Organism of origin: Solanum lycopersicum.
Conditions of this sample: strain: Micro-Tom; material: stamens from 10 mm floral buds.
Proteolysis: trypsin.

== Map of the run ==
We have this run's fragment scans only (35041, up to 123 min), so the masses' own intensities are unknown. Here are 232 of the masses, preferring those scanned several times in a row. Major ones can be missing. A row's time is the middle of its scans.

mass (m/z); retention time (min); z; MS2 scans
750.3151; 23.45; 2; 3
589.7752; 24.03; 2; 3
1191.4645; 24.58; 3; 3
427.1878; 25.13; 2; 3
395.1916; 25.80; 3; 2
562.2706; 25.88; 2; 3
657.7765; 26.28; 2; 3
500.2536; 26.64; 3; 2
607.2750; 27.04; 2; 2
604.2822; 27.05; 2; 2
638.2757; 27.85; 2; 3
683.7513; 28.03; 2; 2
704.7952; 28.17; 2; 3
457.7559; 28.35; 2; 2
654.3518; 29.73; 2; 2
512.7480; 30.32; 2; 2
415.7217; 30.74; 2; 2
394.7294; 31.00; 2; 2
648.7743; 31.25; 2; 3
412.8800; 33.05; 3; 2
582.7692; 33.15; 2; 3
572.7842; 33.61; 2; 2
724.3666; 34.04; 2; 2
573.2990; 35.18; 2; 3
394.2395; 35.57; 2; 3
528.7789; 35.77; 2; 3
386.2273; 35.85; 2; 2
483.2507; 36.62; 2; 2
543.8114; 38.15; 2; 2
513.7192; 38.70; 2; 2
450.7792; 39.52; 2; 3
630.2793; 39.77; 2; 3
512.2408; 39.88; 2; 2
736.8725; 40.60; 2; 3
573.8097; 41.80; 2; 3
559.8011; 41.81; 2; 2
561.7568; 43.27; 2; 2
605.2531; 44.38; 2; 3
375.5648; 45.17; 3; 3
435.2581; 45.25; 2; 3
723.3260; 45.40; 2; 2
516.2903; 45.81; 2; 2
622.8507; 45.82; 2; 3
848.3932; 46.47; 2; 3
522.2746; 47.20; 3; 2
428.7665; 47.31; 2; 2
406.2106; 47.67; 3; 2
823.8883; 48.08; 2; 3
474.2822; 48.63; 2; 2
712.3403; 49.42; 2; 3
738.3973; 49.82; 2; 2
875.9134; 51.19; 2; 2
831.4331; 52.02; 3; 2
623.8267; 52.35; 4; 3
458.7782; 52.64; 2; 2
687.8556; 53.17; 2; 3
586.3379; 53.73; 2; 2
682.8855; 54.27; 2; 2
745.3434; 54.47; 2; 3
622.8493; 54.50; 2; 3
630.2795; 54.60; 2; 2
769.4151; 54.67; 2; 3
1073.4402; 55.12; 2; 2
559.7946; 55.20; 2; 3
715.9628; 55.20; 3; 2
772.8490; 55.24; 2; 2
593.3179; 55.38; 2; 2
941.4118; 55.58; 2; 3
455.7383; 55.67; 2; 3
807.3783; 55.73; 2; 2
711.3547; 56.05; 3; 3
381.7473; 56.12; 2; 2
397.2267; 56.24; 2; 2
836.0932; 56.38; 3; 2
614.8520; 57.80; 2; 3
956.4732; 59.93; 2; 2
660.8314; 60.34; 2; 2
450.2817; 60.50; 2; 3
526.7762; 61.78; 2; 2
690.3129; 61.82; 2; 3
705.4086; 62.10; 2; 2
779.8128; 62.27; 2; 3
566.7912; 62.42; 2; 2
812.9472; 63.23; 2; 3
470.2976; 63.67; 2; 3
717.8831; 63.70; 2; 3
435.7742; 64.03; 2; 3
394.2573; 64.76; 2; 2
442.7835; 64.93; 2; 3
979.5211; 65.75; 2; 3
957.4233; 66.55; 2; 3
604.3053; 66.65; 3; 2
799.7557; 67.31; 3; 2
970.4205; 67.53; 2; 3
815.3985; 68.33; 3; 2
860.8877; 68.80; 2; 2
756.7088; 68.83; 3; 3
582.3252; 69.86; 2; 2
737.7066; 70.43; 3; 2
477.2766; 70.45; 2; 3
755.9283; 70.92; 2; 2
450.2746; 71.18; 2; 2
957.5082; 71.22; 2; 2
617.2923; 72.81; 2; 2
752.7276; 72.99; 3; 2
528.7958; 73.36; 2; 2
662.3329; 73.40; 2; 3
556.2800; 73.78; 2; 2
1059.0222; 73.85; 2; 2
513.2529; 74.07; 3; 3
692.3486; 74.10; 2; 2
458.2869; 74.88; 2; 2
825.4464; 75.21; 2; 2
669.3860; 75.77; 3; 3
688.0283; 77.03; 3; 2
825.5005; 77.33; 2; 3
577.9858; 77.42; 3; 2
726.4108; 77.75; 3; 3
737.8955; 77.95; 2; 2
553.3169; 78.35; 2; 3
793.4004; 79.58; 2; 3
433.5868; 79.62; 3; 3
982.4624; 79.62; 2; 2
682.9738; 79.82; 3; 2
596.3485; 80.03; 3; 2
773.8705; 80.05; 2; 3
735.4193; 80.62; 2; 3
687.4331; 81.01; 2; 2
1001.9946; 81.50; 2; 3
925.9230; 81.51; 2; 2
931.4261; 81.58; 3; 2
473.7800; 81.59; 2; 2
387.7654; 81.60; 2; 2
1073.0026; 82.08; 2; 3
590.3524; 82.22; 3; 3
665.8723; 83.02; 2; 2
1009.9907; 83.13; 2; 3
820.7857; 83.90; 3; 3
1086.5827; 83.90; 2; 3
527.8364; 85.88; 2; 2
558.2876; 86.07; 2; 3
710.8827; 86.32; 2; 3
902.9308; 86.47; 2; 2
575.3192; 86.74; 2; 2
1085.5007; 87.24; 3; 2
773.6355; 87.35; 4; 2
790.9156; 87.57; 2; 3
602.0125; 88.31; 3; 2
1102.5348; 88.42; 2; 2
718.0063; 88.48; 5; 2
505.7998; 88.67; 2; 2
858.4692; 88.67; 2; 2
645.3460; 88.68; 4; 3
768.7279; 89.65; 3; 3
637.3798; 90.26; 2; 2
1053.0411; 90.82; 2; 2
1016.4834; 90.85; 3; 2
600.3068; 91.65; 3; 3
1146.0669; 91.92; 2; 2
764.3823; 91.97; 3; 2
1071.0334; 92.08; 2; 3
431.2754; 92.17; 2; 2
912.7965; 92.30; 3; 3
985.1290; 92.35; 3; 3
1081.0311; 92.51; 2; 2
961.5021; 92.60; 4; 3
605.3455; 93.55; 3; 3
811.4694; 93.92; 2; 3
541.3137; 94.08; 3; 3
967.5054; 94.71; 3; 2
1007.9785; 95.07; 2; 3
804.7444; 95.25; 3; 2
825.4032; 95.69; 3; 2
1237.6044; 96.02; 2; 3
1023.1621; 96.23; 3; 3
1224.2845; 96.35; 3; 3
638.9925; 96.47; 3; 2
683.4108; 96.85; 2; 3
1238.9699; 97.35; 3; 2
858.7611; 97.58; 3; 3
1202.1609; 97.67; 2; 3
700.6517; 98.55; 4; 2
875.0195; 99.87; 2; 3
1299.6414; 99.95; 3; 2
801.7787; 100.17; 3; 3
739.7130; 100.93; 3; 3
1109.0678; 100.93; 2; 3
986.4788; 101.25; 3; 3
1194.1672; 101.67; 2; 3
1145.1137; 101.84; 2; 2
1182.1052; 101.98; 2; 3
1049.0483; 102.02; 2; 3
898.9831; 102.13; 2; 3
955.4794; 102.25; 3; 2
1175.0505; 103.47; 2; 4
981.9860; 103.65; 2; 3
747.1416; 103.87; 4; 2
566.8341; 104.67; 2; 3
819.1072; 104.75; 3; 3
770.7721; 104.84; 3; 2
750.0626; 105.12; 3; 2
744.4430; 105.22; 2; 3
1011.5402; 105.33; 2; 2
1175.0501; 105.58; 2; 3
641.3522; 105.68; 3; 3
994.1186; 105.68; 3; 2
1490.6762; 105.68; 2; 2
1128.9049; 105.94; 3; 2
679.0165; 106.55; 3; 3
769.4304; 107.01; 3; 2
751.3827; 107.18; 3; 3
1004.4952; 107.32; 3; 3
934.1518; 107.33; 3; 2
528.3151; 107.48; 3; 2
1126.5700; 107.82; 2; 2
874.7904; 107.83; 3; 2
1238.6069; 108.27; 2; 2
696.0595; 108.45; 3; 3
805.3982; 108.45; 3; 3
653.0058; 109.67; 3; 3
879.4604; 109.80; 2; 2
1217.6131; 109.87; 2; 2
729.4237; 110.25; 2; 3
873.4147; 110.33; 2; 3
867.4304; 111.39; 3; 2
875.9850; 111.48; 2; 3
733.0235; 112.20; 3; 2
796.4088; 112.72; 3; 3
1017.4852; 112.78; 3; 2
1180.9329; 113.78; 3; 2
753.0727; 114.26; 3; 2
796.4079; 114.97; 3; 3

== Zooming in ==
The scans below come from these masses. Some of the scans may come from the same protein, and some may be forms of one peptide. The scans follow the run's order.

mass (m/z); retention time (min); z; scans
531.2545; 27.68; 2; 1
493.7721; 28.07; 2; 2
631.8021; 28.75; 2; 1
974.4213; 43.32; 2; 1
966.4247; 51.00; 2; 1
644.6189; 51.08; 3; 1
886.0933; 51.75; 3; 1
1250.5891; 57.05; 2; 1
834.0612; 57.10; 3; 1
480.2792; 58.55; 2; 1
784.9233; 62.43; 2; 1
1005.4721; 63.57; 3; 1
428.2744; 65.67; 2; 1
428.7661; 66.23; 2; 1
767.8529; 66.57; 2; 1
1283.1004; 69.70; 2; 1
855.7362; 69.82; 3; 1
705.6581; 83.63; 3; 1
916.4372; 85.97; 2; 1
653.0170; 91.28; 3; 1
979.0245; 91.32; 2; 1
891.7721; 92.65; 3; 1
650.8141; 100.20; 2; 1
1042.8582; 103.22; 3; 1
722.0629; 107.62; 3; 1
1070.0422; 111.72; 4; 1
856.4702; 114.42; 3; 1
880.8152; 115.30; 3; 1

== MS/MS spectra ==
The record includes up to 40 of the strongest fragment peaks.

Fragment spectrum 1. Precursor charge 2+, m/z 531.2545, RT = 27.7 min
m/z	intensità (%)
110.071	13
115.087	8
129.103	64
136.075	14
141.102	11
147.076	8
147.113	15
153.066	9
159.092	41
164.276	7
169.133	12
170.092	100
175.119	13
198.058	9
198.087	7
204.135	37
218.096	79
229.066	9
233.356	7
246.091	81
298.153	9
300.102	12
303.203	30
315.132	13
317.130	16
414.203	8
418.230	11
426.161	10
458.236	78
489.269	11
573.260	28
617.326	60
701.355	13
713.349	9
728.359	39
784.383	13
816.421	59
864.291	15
Best match: NMAQGAADVGK
Certainty: 99%
Marked peaks:
129.103	y1-H2O
147.113	y1
204.135	y2
218.096	a2
229.066	b2-NH3
246.091	b2
300.102	b3-NH3
303.203	y3
315.132	int GAAD
317.130	b3
418.230	y4
489.269	y5
617.326	y7
728.359	y8-NH3
816.421	y9

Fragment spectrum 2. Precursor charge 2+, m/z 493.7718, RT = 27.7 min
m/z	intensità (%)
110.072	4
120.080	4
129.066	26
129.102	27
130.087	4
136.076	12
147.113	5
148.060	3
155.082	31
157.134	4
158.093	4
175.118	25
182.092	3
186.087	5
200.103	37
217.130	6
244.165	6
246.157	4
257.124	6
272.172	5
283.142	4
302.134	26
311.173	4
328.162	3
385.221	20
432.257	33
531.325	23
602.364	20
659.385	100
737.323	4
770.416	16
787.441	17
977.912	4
Best match: GAAQGAVSVAR
Certainty: 99%
Marked peaks:
129.066	b2
158.093	y1-NH3
175.118	y1
182.092	b3-H2O
186.087	int QG
200.103	b3
246.157	y2
257.124	int AQG
328.162	b4
385.221	y8-H2O²⁺
432.257	y4
531.325	y5
602.364	y6
659.385	y7
770.416	y8-NH3
787.441	y8

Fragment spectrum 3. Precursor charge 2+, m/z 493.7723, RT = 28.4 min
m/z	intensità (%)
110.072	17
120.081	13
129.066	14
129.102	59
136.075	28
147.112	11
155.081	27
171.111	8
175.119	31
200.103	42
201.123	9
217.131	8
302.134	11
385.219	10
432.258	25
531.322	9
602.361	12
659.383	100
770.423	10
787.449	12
The same precursor as scan 2. The peaks in common include that scan's b2, b3, y1, y4, y5, y6, y7 and y8.
Best match: GAAQGAVSVAR
Certainty: 99%
Marked peaks:
129.066	b2
171.111	int AV
175.119	y1
200.103	b3
385.219	y8-H2O²⁺
432.258	y4
531.322	y5
602.361	y6
659.383	y7
770.423	y8-NH3
787.449	y8

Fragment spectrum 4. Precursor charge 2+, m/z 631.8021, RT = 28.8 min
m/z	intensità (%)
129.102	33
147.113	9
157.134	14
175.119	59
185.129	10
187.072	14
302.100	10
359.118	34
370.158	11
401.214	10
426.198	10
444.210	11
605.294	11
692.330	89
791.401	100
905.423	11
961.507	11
Best match: DGEGIVSSQSQR
Certainty: 99%
Marked peaks:
175.119	y1
187.072	int GE
302.100	b3
359.118	b4
605.294	y5
692.330	y6
791.401	y7
961.507	y9

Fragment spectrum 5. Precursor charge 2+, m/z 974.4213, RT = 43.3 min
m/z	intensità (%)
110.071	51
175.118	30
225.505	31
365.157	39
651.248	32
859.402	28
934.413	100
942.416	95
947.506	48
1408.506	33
Best match: [Acetyl]-ANHGNDNLFSSGQNQM[Oxidation]R
Certainty: 60%
Marked peaks:
110.071	Imm-H
175.118	y1
365.157	b3
651.248	b6
859.402	y8-CH4SO
942.416	prec-CH4SO²⁺

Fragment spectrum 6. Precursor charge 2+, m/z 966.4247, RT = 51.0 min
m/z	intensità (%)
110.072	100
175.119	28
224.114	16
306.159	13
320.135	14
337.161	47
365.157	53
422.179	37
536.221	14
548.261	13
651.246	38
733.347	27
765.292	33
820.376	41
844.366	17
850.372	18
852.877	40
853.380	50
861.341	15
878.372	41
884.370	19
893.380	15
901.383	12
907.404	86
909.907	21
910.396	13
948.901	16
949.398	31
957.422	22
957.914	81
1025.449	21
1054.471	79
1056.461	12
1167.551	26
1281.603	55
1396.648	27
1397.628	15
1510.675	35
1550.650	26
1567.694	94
Best match: [Acetyl]-ANHGNDNLFSSGQNQMR
Certainty: 99%
Marked peaks:
110.072	Imm-H
175.119	y1
306.159	y2
337.161	a3
365.157	b3
422.179	b4
536.221	b5
548.261	y4
651.246	b6
733.347	y6
765.292	b7
820.376	y7
844.366	y15-NH3²⁺
852.877	y15²⁺
853.380	y15²⁺ M+1
861.341	b8-NH3
878.372	b8
901.383	y16-NH3²⁺
907.404	y8
909.907	y16²⁺
957.422	prec-H2O²⁺
957.914	prec-NH3²⁺
1025.449	b9
1054.471	y9
1167.551	y10
1281.603	y11
1396.648	y12
1510.675	y13
1550.650	y14-NH3
1567.694	y14

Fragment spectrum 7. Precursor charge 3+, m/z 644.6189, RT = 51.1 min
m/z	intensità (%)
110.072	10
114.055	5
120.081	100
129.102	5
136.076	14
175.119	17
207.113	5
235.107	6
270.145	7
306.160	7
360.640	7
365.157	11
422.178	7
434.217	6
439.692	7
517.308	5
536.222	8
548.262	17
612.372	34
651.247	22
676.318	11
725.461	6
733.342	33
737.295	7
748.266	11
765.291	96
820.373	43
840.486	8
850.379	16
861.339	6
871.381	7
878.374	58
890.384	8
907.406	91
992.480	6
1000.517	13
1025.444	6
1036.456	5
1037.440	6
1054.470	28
Same neutral mass as scan 6, in a different charge state and at about the same time. Shared peaks include scan 6's b9, y1, y2, y4, y6, y7, y8 and y9.
Best match: [Acetyl]-ANHGNDNLFSSGQNQMR
Certainty: 99%
Marked peaks:
110.072	Imm-H
114.055	b1
120.081	Imm-F
175.119	y1
207.113	int FS-CO
235.107	int FS
306.160	y2
365.157	b3
422.178	b4
434.217	y3
439.692	b8²⁺
536.222	b5
548.262	y4
651.247	b6
676.318	y5
733.342	y6
737.295	a7
748.266	b7-NH3
765.291	b7
820.373	y7
850.379	a8
878.374	b8
890.384	y8-NH3
907.406	y8
1025.444	b9
1036.456	y9-H2O
1037.440	y9-NH3
1054.470	y9

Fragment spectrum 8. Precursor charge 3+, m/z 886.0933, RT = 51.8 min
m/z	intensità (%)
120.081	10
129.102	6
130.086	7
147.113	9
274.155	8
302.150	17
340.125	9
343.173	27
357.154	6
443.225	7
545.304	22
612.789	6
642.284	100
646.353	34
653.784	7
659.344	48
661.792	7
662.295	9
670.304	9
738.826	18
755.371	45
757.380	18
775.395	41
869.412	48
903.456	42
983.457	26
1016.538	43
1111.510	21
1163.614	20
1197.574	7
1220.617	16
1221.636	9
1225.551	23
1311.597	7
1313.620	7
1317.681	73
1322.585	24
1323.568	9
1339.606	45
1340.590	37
Best match: RDAPSDINNQNNPGFLQETGNQVK
Certainty: 99%
Marked peaks:
120.081	Imm-F
129.102	y1-H2O
130.086	y1-NH3
147.113	y1
302.150	int PGF
343.173	b3
357.154	int NNQ
443.225	y8-H2O²⁺
545.304	y5
642.284	b6
646.353	y6
659.344	y12²⁺
661.792	b12-NH3²⁺
662.295	b12-NH3²⁺ M+1
670.304	b12²⁺
738.826	b14-NH3²⁺
755.371	b7
757.380	y7-H2O
775.395	y7
869.412	b8
903.456	y8
983.457	b9
1016.538	y9
1111.510	b10
1163.614	y10
1220.617	y11
1225.551	b11
1311.597	a12
1317.681	y12
1339.606	b12

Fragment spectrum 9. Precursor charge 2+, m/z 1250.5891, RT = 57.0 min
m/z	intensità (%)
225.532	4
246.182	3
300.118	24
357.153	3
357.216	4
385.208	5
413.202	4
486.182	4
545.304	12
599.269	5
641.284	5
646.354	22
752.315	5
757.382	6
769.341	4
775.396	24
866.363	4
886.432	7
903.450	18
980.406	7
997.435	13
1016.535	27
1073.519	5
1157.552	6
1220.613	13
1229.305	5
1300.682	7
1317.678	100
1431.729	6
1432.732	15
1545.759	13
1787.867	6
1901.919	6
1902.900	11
Against scan 8, the neutral mass is about 156.09 Da lighter. Shared peaks include that scan's y5, y6, y7, y8, y9, y11 and y12. Moved by the same mass: that scan's b6 to 486.182 (b5 here), b7 to 599.269 (b6 here).
Best match: DAPSDINNQNNPGFLQETGNQVK
Certainty: 99%
Marked peaks:
246.182	y2
300.118	int PSD
357.153	int NNQ
357.216	y3-NH3
413.202	int PSDI
486.182	b5
545.304	y5
599.269	b6
641.284	int PSDINN
646.354	y6
757.382	y7-H2O
775.396	y7
886.432	y8-NH3
903.450	y8
1016.535	y9
1157.552	y21²⁺
1220.613	y11
1317.678	y12
1431.729	y13
1545.759	y14
1787.867	y16
1901.919	y17

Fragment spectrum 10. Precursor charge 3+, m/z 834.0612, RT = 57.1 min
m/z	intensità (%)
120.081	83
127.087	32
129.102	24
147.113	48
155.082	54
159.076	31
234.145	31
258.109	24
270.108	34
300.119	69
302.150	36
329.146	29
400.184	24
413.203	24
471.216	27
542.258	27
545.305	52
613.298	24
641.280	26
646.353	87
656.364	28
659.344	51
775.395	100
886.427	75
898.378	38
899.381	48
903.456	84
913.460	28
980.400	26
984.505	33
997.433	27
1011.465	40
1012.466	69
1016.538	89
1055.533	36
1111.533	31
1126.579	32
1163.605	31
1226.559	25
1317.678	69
Same neutral mass as scan 9, in a different charge state and at about the same time. Shared peaks include scan 9's y5, y6, y7, y8, y9 and y12.
Best match: DAPSDINNQNNPGFLQETGNQVK
Certainty: 90%
Marked peaks:
120.081	Imm-F
127.087	int PG-CO
129.102	y1-H2O
147.113	y1
155.082	int PG
159.076	a2
258.109	int QE
300.119	int PSD
302.150	int PGF
413.203	int PSDI
545.305	y5
646.353	y6
659.344	y12²⁺
775.395	y7
886.427	y8-NH3
903.456	y8
1016.538	y9
1163.605	y10
1317.678	y12

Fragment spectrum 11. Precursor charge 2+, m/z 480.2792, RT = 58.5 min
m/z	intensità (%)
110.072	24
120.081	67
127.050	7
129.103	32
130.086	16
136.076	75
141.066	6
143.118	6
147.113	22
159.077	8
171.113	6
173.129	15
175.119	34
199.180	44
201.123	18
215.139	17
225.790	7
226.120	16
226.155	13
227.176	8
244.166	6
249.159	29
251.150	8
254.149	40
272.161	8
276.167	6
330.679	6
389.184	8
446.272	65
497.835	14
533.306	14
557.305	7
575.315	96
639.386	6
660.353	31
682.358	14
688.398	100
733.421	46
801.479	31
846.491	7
Best match: TGLGSGNLLK
Certainty: 65%
Marked peaks:
129.103	y1-H2O
130.086	y1-NH3
141.066	b2-H2O
147.113	y1
159.077	b2
244.166	a3
254.149	b3-H2O
272.161	b3
682.358	b8-H2O
688.398	y7
801.479	y8

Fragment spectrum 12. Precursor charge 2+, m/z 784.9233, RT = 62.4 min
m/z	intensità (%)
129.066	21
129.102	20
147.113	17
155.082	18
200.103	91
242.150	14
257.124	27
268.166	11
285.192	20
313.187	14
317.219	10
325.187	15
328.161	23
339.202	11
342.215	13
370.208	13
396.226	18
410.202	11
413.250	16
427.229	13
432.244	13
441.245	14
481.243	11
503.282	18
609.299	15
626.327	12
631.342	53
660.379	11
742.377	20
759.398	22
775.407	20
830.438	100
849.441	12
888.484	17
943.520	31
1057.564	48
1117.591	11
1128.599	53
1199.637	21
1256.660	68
Best match: GAALGAANIAQGAADAVK
Certainty: 99%
Marked peaks:
129.066	b2
129.102	y1-H2O
147.113	y1
200.103	b3
242.150	int ALG
257.124	int AAN
285.192	a4
313.187	b4
317.219	y3
328.161	int AQGA
342.215	a5
370.208	b5
413.250	a6
427.229	int NIAQ
432.244	y4
441.245	b6
503.282	y5
609.299	b8-NH3
626.327	b8
631.342	y7
742.377	y8-NH3
759.398	y8
830.438	y9
943.520	y10
1057.564	y11
1128.599	y12
1199.637	y13
1256.660	y14
Likely co-fragmented peptide: SELKDLYINSATQIDVSGNRK/3 at m/z 784.41, with y6 660.379, y7 775.407, b7 849.441, y8 888.484, y10 1117.591

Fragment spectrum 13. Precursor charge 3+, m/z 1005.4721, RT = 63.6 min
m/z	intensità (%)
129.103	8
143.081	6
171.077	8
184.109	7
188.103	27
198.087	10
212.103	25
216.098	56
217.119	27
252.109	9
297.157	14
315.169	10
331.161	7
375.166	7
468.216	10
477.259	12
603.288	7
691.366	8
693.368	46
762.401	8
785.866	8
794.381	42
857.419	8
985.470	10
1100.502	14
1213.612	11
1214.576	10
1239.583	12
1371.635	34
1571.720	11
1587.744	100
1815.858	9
Best match: NTVGGANNDNAATGGIPNYLDEYPKHNPT
Certainty: 90%
Marked peaks:
143.081	int AA
184.109	int PN-CO
188.103	a2
198.087	b2-H2O
212.103	int PN
216.098	b2
217.119	y2
252.109	int HN
297.157	b3-H2O
315.169	b3
331.161	y3
375.166	int PNY
468.216	y4
477.259	int PKHN
693.368	y6
785.866	y13-NH3²⁺
794.381	y13²⁺
985.470	y8
1100.502	y9
1587.744	y13

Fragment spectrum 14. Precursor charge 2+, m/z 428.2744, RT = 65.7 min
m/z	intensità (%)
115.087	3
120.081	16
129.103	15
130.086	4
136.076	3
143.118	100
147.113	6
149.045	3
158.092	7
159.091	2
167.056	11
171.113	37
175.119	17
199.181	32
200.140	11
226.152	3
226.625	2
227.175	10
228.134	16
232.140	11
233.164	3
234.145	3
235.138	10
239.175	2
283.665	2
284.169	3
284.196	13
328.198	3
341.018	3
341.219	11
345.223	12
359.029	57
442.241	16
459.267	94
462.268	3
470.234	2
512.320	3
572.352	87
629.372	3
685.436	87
Best match: GIIINIGR
Certainty: 50%
Also possible: GILINIGR - 50%
The I/L forms fit the peaks equally well.
Marked peaks, assuming the first:
143.118	a2
158.092	y1-NH3
171.113	b2
175.119	y1
199.181	int II-CO
200.140	int IN-CO
227.175	int II
228.134	int IN
232.140	y2
284.196	b3
328.198	y3-NH3
341.219	int IIN
345.223	y3
442.241	y4-NH3
459.267	y4
572.352	y5
685.436	y6

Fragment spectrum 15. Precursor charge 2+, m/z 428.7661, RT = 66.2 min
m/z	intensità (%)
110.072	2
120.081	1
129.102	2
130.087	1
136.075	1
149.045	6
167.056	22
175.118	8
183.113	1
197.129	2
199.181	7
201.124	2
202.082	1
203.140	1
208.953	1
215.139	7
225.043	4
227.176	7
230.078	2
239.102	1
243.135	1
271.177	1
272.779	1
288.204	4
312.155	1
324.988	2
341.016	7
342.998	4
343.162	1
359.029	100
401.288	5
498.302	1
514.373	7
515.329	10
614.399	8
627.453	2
Best match: NDLILLR
Certainty: 80%
Also possible: NDILLLR - 5%
The I/L forms fit the peaks equally well.
Marked peaks, assuming the first:
175.118	y1
202.082	a2
230.078	b2
271.177	y2-NH3
288.204	y2
343.162	b3
401.288	y3
514.373	y4
627.453	y5

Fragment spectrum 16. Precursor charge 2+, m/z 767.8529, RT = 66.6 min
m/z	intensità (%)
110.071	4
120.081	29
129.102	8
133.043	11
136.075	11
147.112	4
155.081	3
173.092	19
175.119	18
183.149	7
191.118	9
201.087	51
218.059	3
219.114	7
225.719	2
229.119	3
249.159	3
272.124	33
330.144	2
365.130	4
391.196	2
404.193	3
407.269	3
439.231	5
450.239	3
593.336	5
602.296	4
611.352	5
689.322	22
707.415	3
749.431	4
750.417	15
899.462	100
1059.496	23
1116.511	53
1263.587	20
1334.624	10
Best match: AEAFGC[Carbamidomethyl]PISYYTR
Certainty: 99%
Marked peaks:
120.081	Imm-F
133.043	Imm-C(cam)
136.075	Imm-Y
173.092	a2
175.119	y1
191.118	int AF-CO
201.087	b2
218.059	int GC[Carbamidomethyl]
219.114	int AF
272.124	b3
365.130	int FGC[Carbamidomethyl]
439.231	y3
450.239	y7²⁺
602.296	y4
689.322	y5
899.462	y7
1059.496	y8
1116.511	y9
1263.587	y10
1334.624	y11

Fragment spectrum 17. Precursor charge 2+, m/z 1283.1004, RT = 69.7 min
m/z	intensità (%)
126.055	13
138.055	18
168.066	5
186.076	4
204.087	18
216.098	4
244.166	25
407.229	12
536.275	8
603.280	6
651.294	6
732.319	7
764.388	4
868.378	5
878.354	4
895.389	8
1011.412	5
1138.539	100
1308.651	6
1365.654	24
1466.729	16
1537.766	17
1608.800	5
Compared with scan 13, this peptide measures about 449.21 Da lighter. The peaks in common include that scan's b2. Shifted by that mass: that scan's y6 to 244.166 (y2 here), y8 to 536.275 (y4 here), y9 to 651.294 (y5 here), y13 to 1138.539 (y9 here).
Best match: NTVGGANNDNAATGGIPNYLDEYPK
Certainty: 99%
Marked peaks:
216.098	b2
244.166	y2
407.229	y3
536.275	y4
603.280	int PNYLD
651.294	y5
732.319	int PNYLDE
764.388	y6
1011.412	b11-NH3
1138.539	y9
1308.651	y11
1365.654	y12
1466.729	y13
1537.766	y14
1608.800	y15

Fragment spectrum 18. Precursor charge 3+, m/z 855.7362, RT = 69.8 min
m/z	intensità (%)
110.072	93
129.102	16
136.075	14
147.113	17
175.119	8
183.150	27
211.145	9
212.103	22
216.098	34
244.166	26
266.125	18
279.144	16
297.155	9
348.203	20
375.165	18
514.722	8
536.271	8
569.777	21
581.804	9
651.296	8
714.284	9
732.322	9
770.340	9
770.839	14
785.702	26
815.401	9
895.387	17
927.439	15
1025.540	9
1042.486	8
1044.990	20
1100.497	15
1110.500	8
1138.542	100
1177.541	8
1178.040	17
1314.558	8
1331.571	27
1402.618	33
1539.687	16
Same neutral mass as scan 17, at another charge and at about the same time. The peaks in common include scan 17's b2, y2, y4, y5 and y9.
Best match: NTVGGANNDNAATGGIPNYLDEYPK
Certainty: 90%
Marked peaks:
129.102	y1-H2O
136.075	Imm-Y
147.113	y1
216.098	b2
244.166	y2
297.155	b3-H2O
375.165	int PNY
536.271	y4
569.777	y9²⁺
651.296	y5
732.322	int PNYLDE
927.439	y7
1138.542	y9
1314.558	b15

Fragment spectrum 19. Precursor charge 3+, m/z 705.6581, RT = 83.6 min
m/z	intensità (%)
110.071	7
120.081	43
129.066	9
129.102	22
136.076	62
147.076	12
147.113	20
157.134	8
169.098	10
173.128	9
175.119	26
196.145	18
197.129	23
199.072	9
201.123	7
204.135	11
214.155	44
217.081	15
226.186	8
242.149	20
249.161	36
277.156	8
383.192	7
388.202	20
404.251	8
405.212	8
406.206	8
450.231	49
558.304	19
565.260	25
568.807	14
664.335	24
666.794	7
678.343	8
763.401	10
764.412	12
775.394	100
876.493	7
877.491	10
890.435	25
Best match: unassigned

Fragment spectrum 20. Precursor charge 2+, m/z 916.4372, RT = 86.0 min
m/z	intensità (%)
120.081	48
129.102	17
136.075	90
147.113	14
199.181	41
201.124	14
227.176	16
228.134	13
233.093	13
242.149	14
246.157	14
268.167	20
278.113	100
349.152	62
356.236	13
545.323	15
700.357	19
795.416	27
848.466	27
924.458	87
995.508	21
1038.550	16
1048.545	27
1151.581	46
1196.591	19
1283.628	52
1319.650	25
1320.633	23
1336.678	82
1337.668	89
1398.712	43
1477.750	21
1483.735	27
Best match: YNAFGQNIEYSWLAR
Certainty: 99%
Marked peaks:
120.081	Imm-F
136.075	Imm-Y
228.134	int NI
246.157	y2
278.113	b2
349.152	b3
545.323	y4
795.416	y6
924.458	y7
1151.581	y9
1319.650	y11-NH3
1336.678	y11
1483.735	y12

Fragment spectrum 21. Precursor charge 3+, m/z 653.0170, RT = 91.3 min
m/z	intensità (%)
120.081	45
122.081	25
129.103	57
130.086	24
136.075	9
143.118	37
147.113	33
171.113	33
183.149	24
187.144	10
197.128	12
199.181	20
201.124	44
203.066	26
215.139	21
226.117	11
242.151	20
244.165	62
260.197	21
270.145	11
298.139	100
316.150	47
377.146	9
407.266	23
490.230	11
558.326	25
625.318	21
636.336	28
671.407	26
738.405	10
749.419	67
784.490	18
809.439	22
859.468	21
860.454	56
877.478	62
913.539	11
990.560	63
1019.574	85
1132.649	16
Best match: AVVGNAFAGADAELINSLPK
Certainty: 90%
Marked peaks:
120.081	Imm-F
129.103	y1-H2O
130.086	y1-NH3
143.118	a2
147.113	y1
171.113	b2
244.165	y2
558.326	y5
671.407	y6
784.490	y7
913.539	y8

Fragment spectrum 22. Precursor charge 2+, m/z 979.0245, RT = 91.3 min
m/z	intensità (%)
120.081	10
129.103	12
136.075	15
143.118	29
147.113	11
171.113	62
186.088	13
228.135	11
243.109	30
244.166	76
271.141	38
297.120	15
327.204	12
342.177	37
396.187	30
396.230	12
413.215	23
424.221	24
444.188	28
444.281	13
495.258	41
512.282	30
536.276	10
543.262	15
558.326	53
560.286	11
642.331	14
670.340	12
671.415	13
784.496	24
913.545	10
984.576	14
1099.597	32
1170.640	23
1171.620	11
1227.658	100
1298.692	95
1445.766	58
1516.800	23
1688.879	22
The same neutral mass as scan 21, at another charge and at about the same time. Shared peaks include scan 21's b2, y1, y2, y5, y6, y7 and y8.
Best match: AVVGNAFAGADAELINSLPK
Certainty: 99%
Marked peaks:
120.081	Imm-F
129.103	y1-H2O
143.118	a2
147.113	y1
171.113	b2
186.088	int NA
228.135	int IN
243.109	int GNA
244.166	y2
271.141	int VGN
327.204	b4
342.177	int VGNA
424.221	b5-NH3
444.281	y4
495.258	b6-NH3
512.282	b6
558.326	y5
642.331	b7-NH3
671.415	y6
784.496	y7
913.545	y8
984.576	y9
1099.597	y10
1170.640	y11
1227.658	y12
1298.692	y13
1445.766	y14
1516.800	y15

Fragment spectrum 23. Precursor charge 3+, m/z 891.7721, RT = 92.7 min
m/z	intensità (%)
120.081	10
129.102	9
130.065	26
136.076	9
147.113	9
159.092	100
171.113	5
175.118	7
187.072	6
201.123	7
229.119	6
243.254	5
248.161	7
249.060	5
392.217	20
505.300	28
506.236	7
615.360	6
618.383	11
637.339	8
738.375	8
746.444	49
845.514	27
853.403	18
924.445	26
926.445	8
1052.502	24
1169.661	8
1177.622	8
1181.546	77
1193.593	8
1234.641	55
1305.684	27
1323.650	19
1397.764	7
Best match: DAVTHLTDAQEWAGGGSMVGAILGSTK isolated at M+1
Certainty: 99%
Marked peaks:
129.102	y1-H2O
147.113	y1
159.092	y3-H2O²⁺
171.113	int AV
187.072	b2
201.123	int VT
248.161	y2
392.217	y4
505.300	y5
506.236	b5-H2O
618.383	y6
637.339	b6
738.375	b7
746.444	y8
845.514	y9
853.403	b8
924.445	b9
1052.502	b10
1177.622	y13
1181.546	b11
1234.641	y14
1305.684	y15

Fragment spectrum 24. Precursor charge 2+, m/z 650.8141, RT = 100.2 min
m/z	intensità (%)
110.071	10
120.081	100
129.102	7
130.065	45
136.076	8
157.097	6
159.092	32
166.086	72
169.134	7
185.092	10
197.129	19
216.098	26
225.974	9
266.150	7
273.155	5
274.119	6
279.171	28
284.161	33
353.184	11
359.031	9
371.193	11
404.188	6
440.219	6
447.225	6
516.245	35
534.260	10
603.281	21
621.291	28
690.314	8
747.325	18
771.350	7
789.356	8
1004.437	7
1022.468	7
Best match: SITEFEDSLLF
Certainty: 35%
Marked peaks:
120.081	Imm-F
166.086	y1
279.171	y2
284.161	b3-H2O
1022.468	b9

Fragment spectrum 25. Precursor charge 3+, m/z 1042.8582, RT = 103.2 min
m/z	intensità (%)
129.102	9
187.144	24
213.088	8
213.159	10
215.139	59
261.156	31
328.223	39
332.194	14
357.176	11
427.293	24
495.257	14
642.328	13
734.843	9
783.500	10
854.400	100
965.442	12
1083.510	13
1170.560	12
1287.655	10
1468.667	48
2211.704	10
Best match: TLLVLSGVTSLSMLQDPSNSTQPDFYANK
Certainty: 90%
Marked peaks:
129.102	y1-H2O
187.144	a2
213.088	int DP
213.159	int LV
215.139	b2
261.156	y2
328.223	b3
332.194	y3
357.176	int LQD
427.293	b4
495.257	y4
642.328	y5
734.843	y13²⁺
783.500	b8
854.400	y7
965.442	y8-NH3
1083.510	y9
1170.560	y10
1468.667	y13

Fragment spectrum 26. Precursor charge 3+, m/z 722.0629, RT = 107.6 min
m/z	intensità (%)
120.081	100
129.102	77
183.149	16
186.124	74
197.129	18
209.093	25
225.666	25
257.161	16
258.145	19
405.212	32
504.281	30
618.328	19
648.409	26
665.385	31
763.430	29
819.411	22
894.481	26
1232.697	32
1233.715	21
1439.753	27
Best match: EPITVGKPSTFLMDFLLQK
Certainty: 90%
Marked peaks:
120.081	Imm-F
129.102	y1-H2O
186.124	int GK
209.093	b2-H2O
257.161	y2-H2O
258.145	y2-NH3
504.281	y8²⁺
648.409	y5
763.430	y6
1439.753	y12

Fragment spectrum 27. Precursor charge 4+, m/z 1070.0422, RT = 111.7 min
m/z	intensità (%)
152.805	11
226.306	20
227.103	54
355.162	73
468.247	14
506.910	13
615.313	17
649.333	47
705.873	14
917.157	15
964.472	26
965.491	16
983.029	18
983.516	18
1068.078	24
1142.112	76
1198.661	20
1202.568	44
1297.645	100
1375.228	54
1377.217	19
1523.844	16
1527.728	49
Best match: LGGAGLDVFEN[Deamidated]EPEVPEQLFGLENVVLLPHVGSGTEETRK
Certainty: 30%
Also possible: LGGAGLDVFENEPEVPEQLFGLENVVLLPHVGSGTEETRK isolated at M+1 - 10%; LGGAGLDVFENEPEVPEQLFGLEN[Deamidated]VVLLPHVGSGTEETRK - 5%
Marked peaks, assuming the first:
227.103	int EP
355.162	int PEQ
468.247	int PEQL
615.313	int PEQLF
649.333	y12²⁺
705.873	y13²⁺
917.157	y25³⁺
964.472	y9
983.029	y18²⁺
1068.078	y20²⁺
1297.645	y12
1375.228	y25²⁺
1523.844	y14

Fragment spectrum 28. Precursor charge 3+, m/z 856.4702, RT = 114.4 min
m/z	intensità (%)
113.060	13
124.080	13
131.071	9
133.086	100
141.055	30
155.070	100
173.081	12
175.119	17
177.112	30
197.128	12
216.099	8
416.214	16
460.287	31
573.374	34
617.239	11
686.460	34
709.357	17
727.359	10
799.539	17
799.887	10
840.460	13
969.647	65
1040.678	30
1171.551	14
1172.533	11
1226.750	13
Best match: VTNTPDVLTDDVADAAIGLILATLR
Certainty: 99%
Marked peaks:
175.119	y1
216.099	int TN
416.214	b4
460.287	y4
573.374	y5
686.460	y6
709.357	b7-H2O
727.359	b7
799.539	y7
840.460	b8
969.647	y9
1040.678	y10
1171.551	b11
1226.750	y12

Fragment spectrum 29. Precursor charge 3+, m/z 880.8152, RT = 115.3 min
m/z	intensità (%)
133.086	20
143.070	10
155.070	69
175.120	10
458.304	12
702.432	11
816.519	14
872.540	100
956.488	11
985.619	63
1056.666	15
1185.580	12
Best match: VTNTPDVLTEDVADLAIGLMLAVLR isolated at M+1
Certainty: 90%
Marked peaks:
175.120	y1
458.304	y4
702.432	y6
872.540	y8
985.619	y9
1056.666	y10
1185.580	b11

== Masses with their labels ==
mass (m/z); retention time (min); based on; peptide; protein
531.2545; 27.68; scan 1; NMAQGAADVGK; Uncharacterized protein (A0A3Q7GZR7)
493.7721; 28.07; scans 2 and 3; GAAQGAVSVAR; Uncharacterized protein (A0A3Q7GZR7)
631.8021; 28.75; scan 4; DGEGIVSSQSQR; Golgi apparatus membrane protein TVP15 (A0A3Q7FBP4)
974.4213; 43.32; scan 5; [Acetyl]-ANHGNDNLFSSGQNQM[Oxidation]R (uncertain); Uncharacterized protein (A0A3Q7GZR7), if the peptide is right
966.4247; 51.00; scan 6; [Acetyl]-ANHGNDNLFSSGQNQMR; Uncharacterized protein (A0A3Q7GZR7)
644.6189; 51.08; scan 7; [Acetyl]-ANHGNDNLFSSGQNQMR; Uncharacterized protein (A0A3Q7GZR7)
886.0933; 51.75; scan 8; RDAPSDINNQNNPGFLQETGNQVK; Uncharacterized protein (A0A3Q7GZR7)
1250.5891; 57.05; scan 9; DAPSDINNQNNPGFLQETGNQVK; Uncharacterized protein (A0A3Q7GZR7)
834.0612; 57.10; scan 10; DAPSDINNQNNPGFLQETGNQVK; Uncharacterized protein (A0A3Q7GZR7)
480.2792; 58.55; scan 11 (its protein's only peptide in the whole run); TGLGSGNLLK (uncertain); Protein CHROMATIN REMODELING 4 (A0A3Q7FMC5), if the peptide is right (rests on one peptide)
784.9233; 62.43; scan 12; GAALGAANIAQGAADAVK; Uncharacterized protein (A0A3Q7GZR7)
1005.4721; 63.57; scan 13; NTVGGANNDNAATGGIPNYLDEYPKHNPT; Uncharacterized protein (A0A3Q7GZR7)
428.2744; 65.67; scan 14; GIIINIGR (I or L uncertain); Hydroxyphenylpyruvate reductase (A0A3Q7FVL0)
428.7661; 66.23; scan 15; NDLILLR (I or L uncertain); Golgi apparatus membrane protein TVP15 (A0A3Q7FBP4)
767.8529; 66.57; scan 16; AEAFGC[Carbamidomethyl]PISYYTR; Hydroxyphenylpyruvate reductase (A0A3Q7FVL0)
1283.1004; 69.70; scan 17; NTVGGANNDNAATGGIPNYLDEYPK; Uncharacterized protein (A0A3Q7GZR7)
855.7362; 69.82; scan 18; NTVGGANNDNAATGGIPNYLDEYPK; Uncharacterized protein (A0A3Q7GZR7)
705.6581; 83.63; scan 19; no label; -
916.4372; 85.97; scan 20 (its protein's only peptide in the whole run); YNAFGQNIEYSWLAR; Coenzyme Q-binding protein COQ10 START domain-containing protein (A0A3Q7F061) (rests on one peptide)
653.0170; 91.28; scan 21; AVVGNAFAGADAELINSLPK; Hydroxyphenylpyruvate reductase (A0A3Q7FVL0)
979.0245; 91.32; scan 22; AVVGNAFAGADAELINSLPK; Hydroxyphenylpyruvate reductase (A0A3Q7FVL0)
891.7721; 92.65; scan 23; DAVTHLTDAQEWAGGGSMVGAILGSTK isolated at M+1; phosphoglycolate phosphatase (A0A3Q7IQB7)
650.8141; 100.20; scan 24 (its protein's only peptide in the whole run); SITEFEDSLLF (only a guess); Reverse transcriptase Ty1/copia-type domain-containing protein (A0A3Q7GKK0), if the peptide is right (rests on one peptide)
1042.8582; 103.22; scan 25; TLLVLSGVTSLSMLQDPSNSTQPDFYANK; phosphoglycolate phosphatase (A0A3Q7IQB7)
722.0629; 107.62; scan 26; EPITVGKPSTFLMDFLLQK; a variant or close relative of phosphoglycolate phosphatase (A0A3Q7IQB7)
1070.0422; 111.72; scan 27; LGGAGLDVFEN[Deamidated]EPEVPEQLFGLENVVLLPHVGSGTEETRK (only a guess); Hydroxyphenylpyruvate reductase (A0A3Q7FVL0), if the peptide is right
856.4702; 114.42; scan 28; VTNTPDVLTDDVADAAIGLILATLR; a variant or close relative of Hydroxyphenylpyruvate reductase (A0A3Q7FVL0)
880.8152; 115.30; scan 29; VTNTPDVLTEDVADLAIGLMLAVLR isolated at M+1; Hydroxyphenylpyruvate reductase (A0A3Q7FVL0)

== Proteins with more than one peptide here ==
- Scans 1, 2, 3, 6, 7, 8, 9, 10, 12, 13, 17 and 18: 8 peptides of Uncharacterized protein (LOC101265833, A0A3Q7GZR7). These scans cover residues 2-111 of its 115 residues. Scan 5 may belong here too.
- Scans 4 and 15: 2 peptides of Golgi apparatus membrane protein TVP15 (LOC101264377, A0A3Q7FBP4). These scans cover residues 4-15 and 131-137 of its 199 residues.
- Scans 14, 16, 21, 22, 28 and 29: 5 peptides of Hydroxyphenylpyruvate reductase (LOC101263391, A0A3Q7FVL0) or of its close relatives. Scan 27 may belong here too.
- Scans 23, 25 and 26: 3 peptides of phosphoglycolate phosphatase (LOC101249417, A0A3Q7IQB7) or of its close relatives.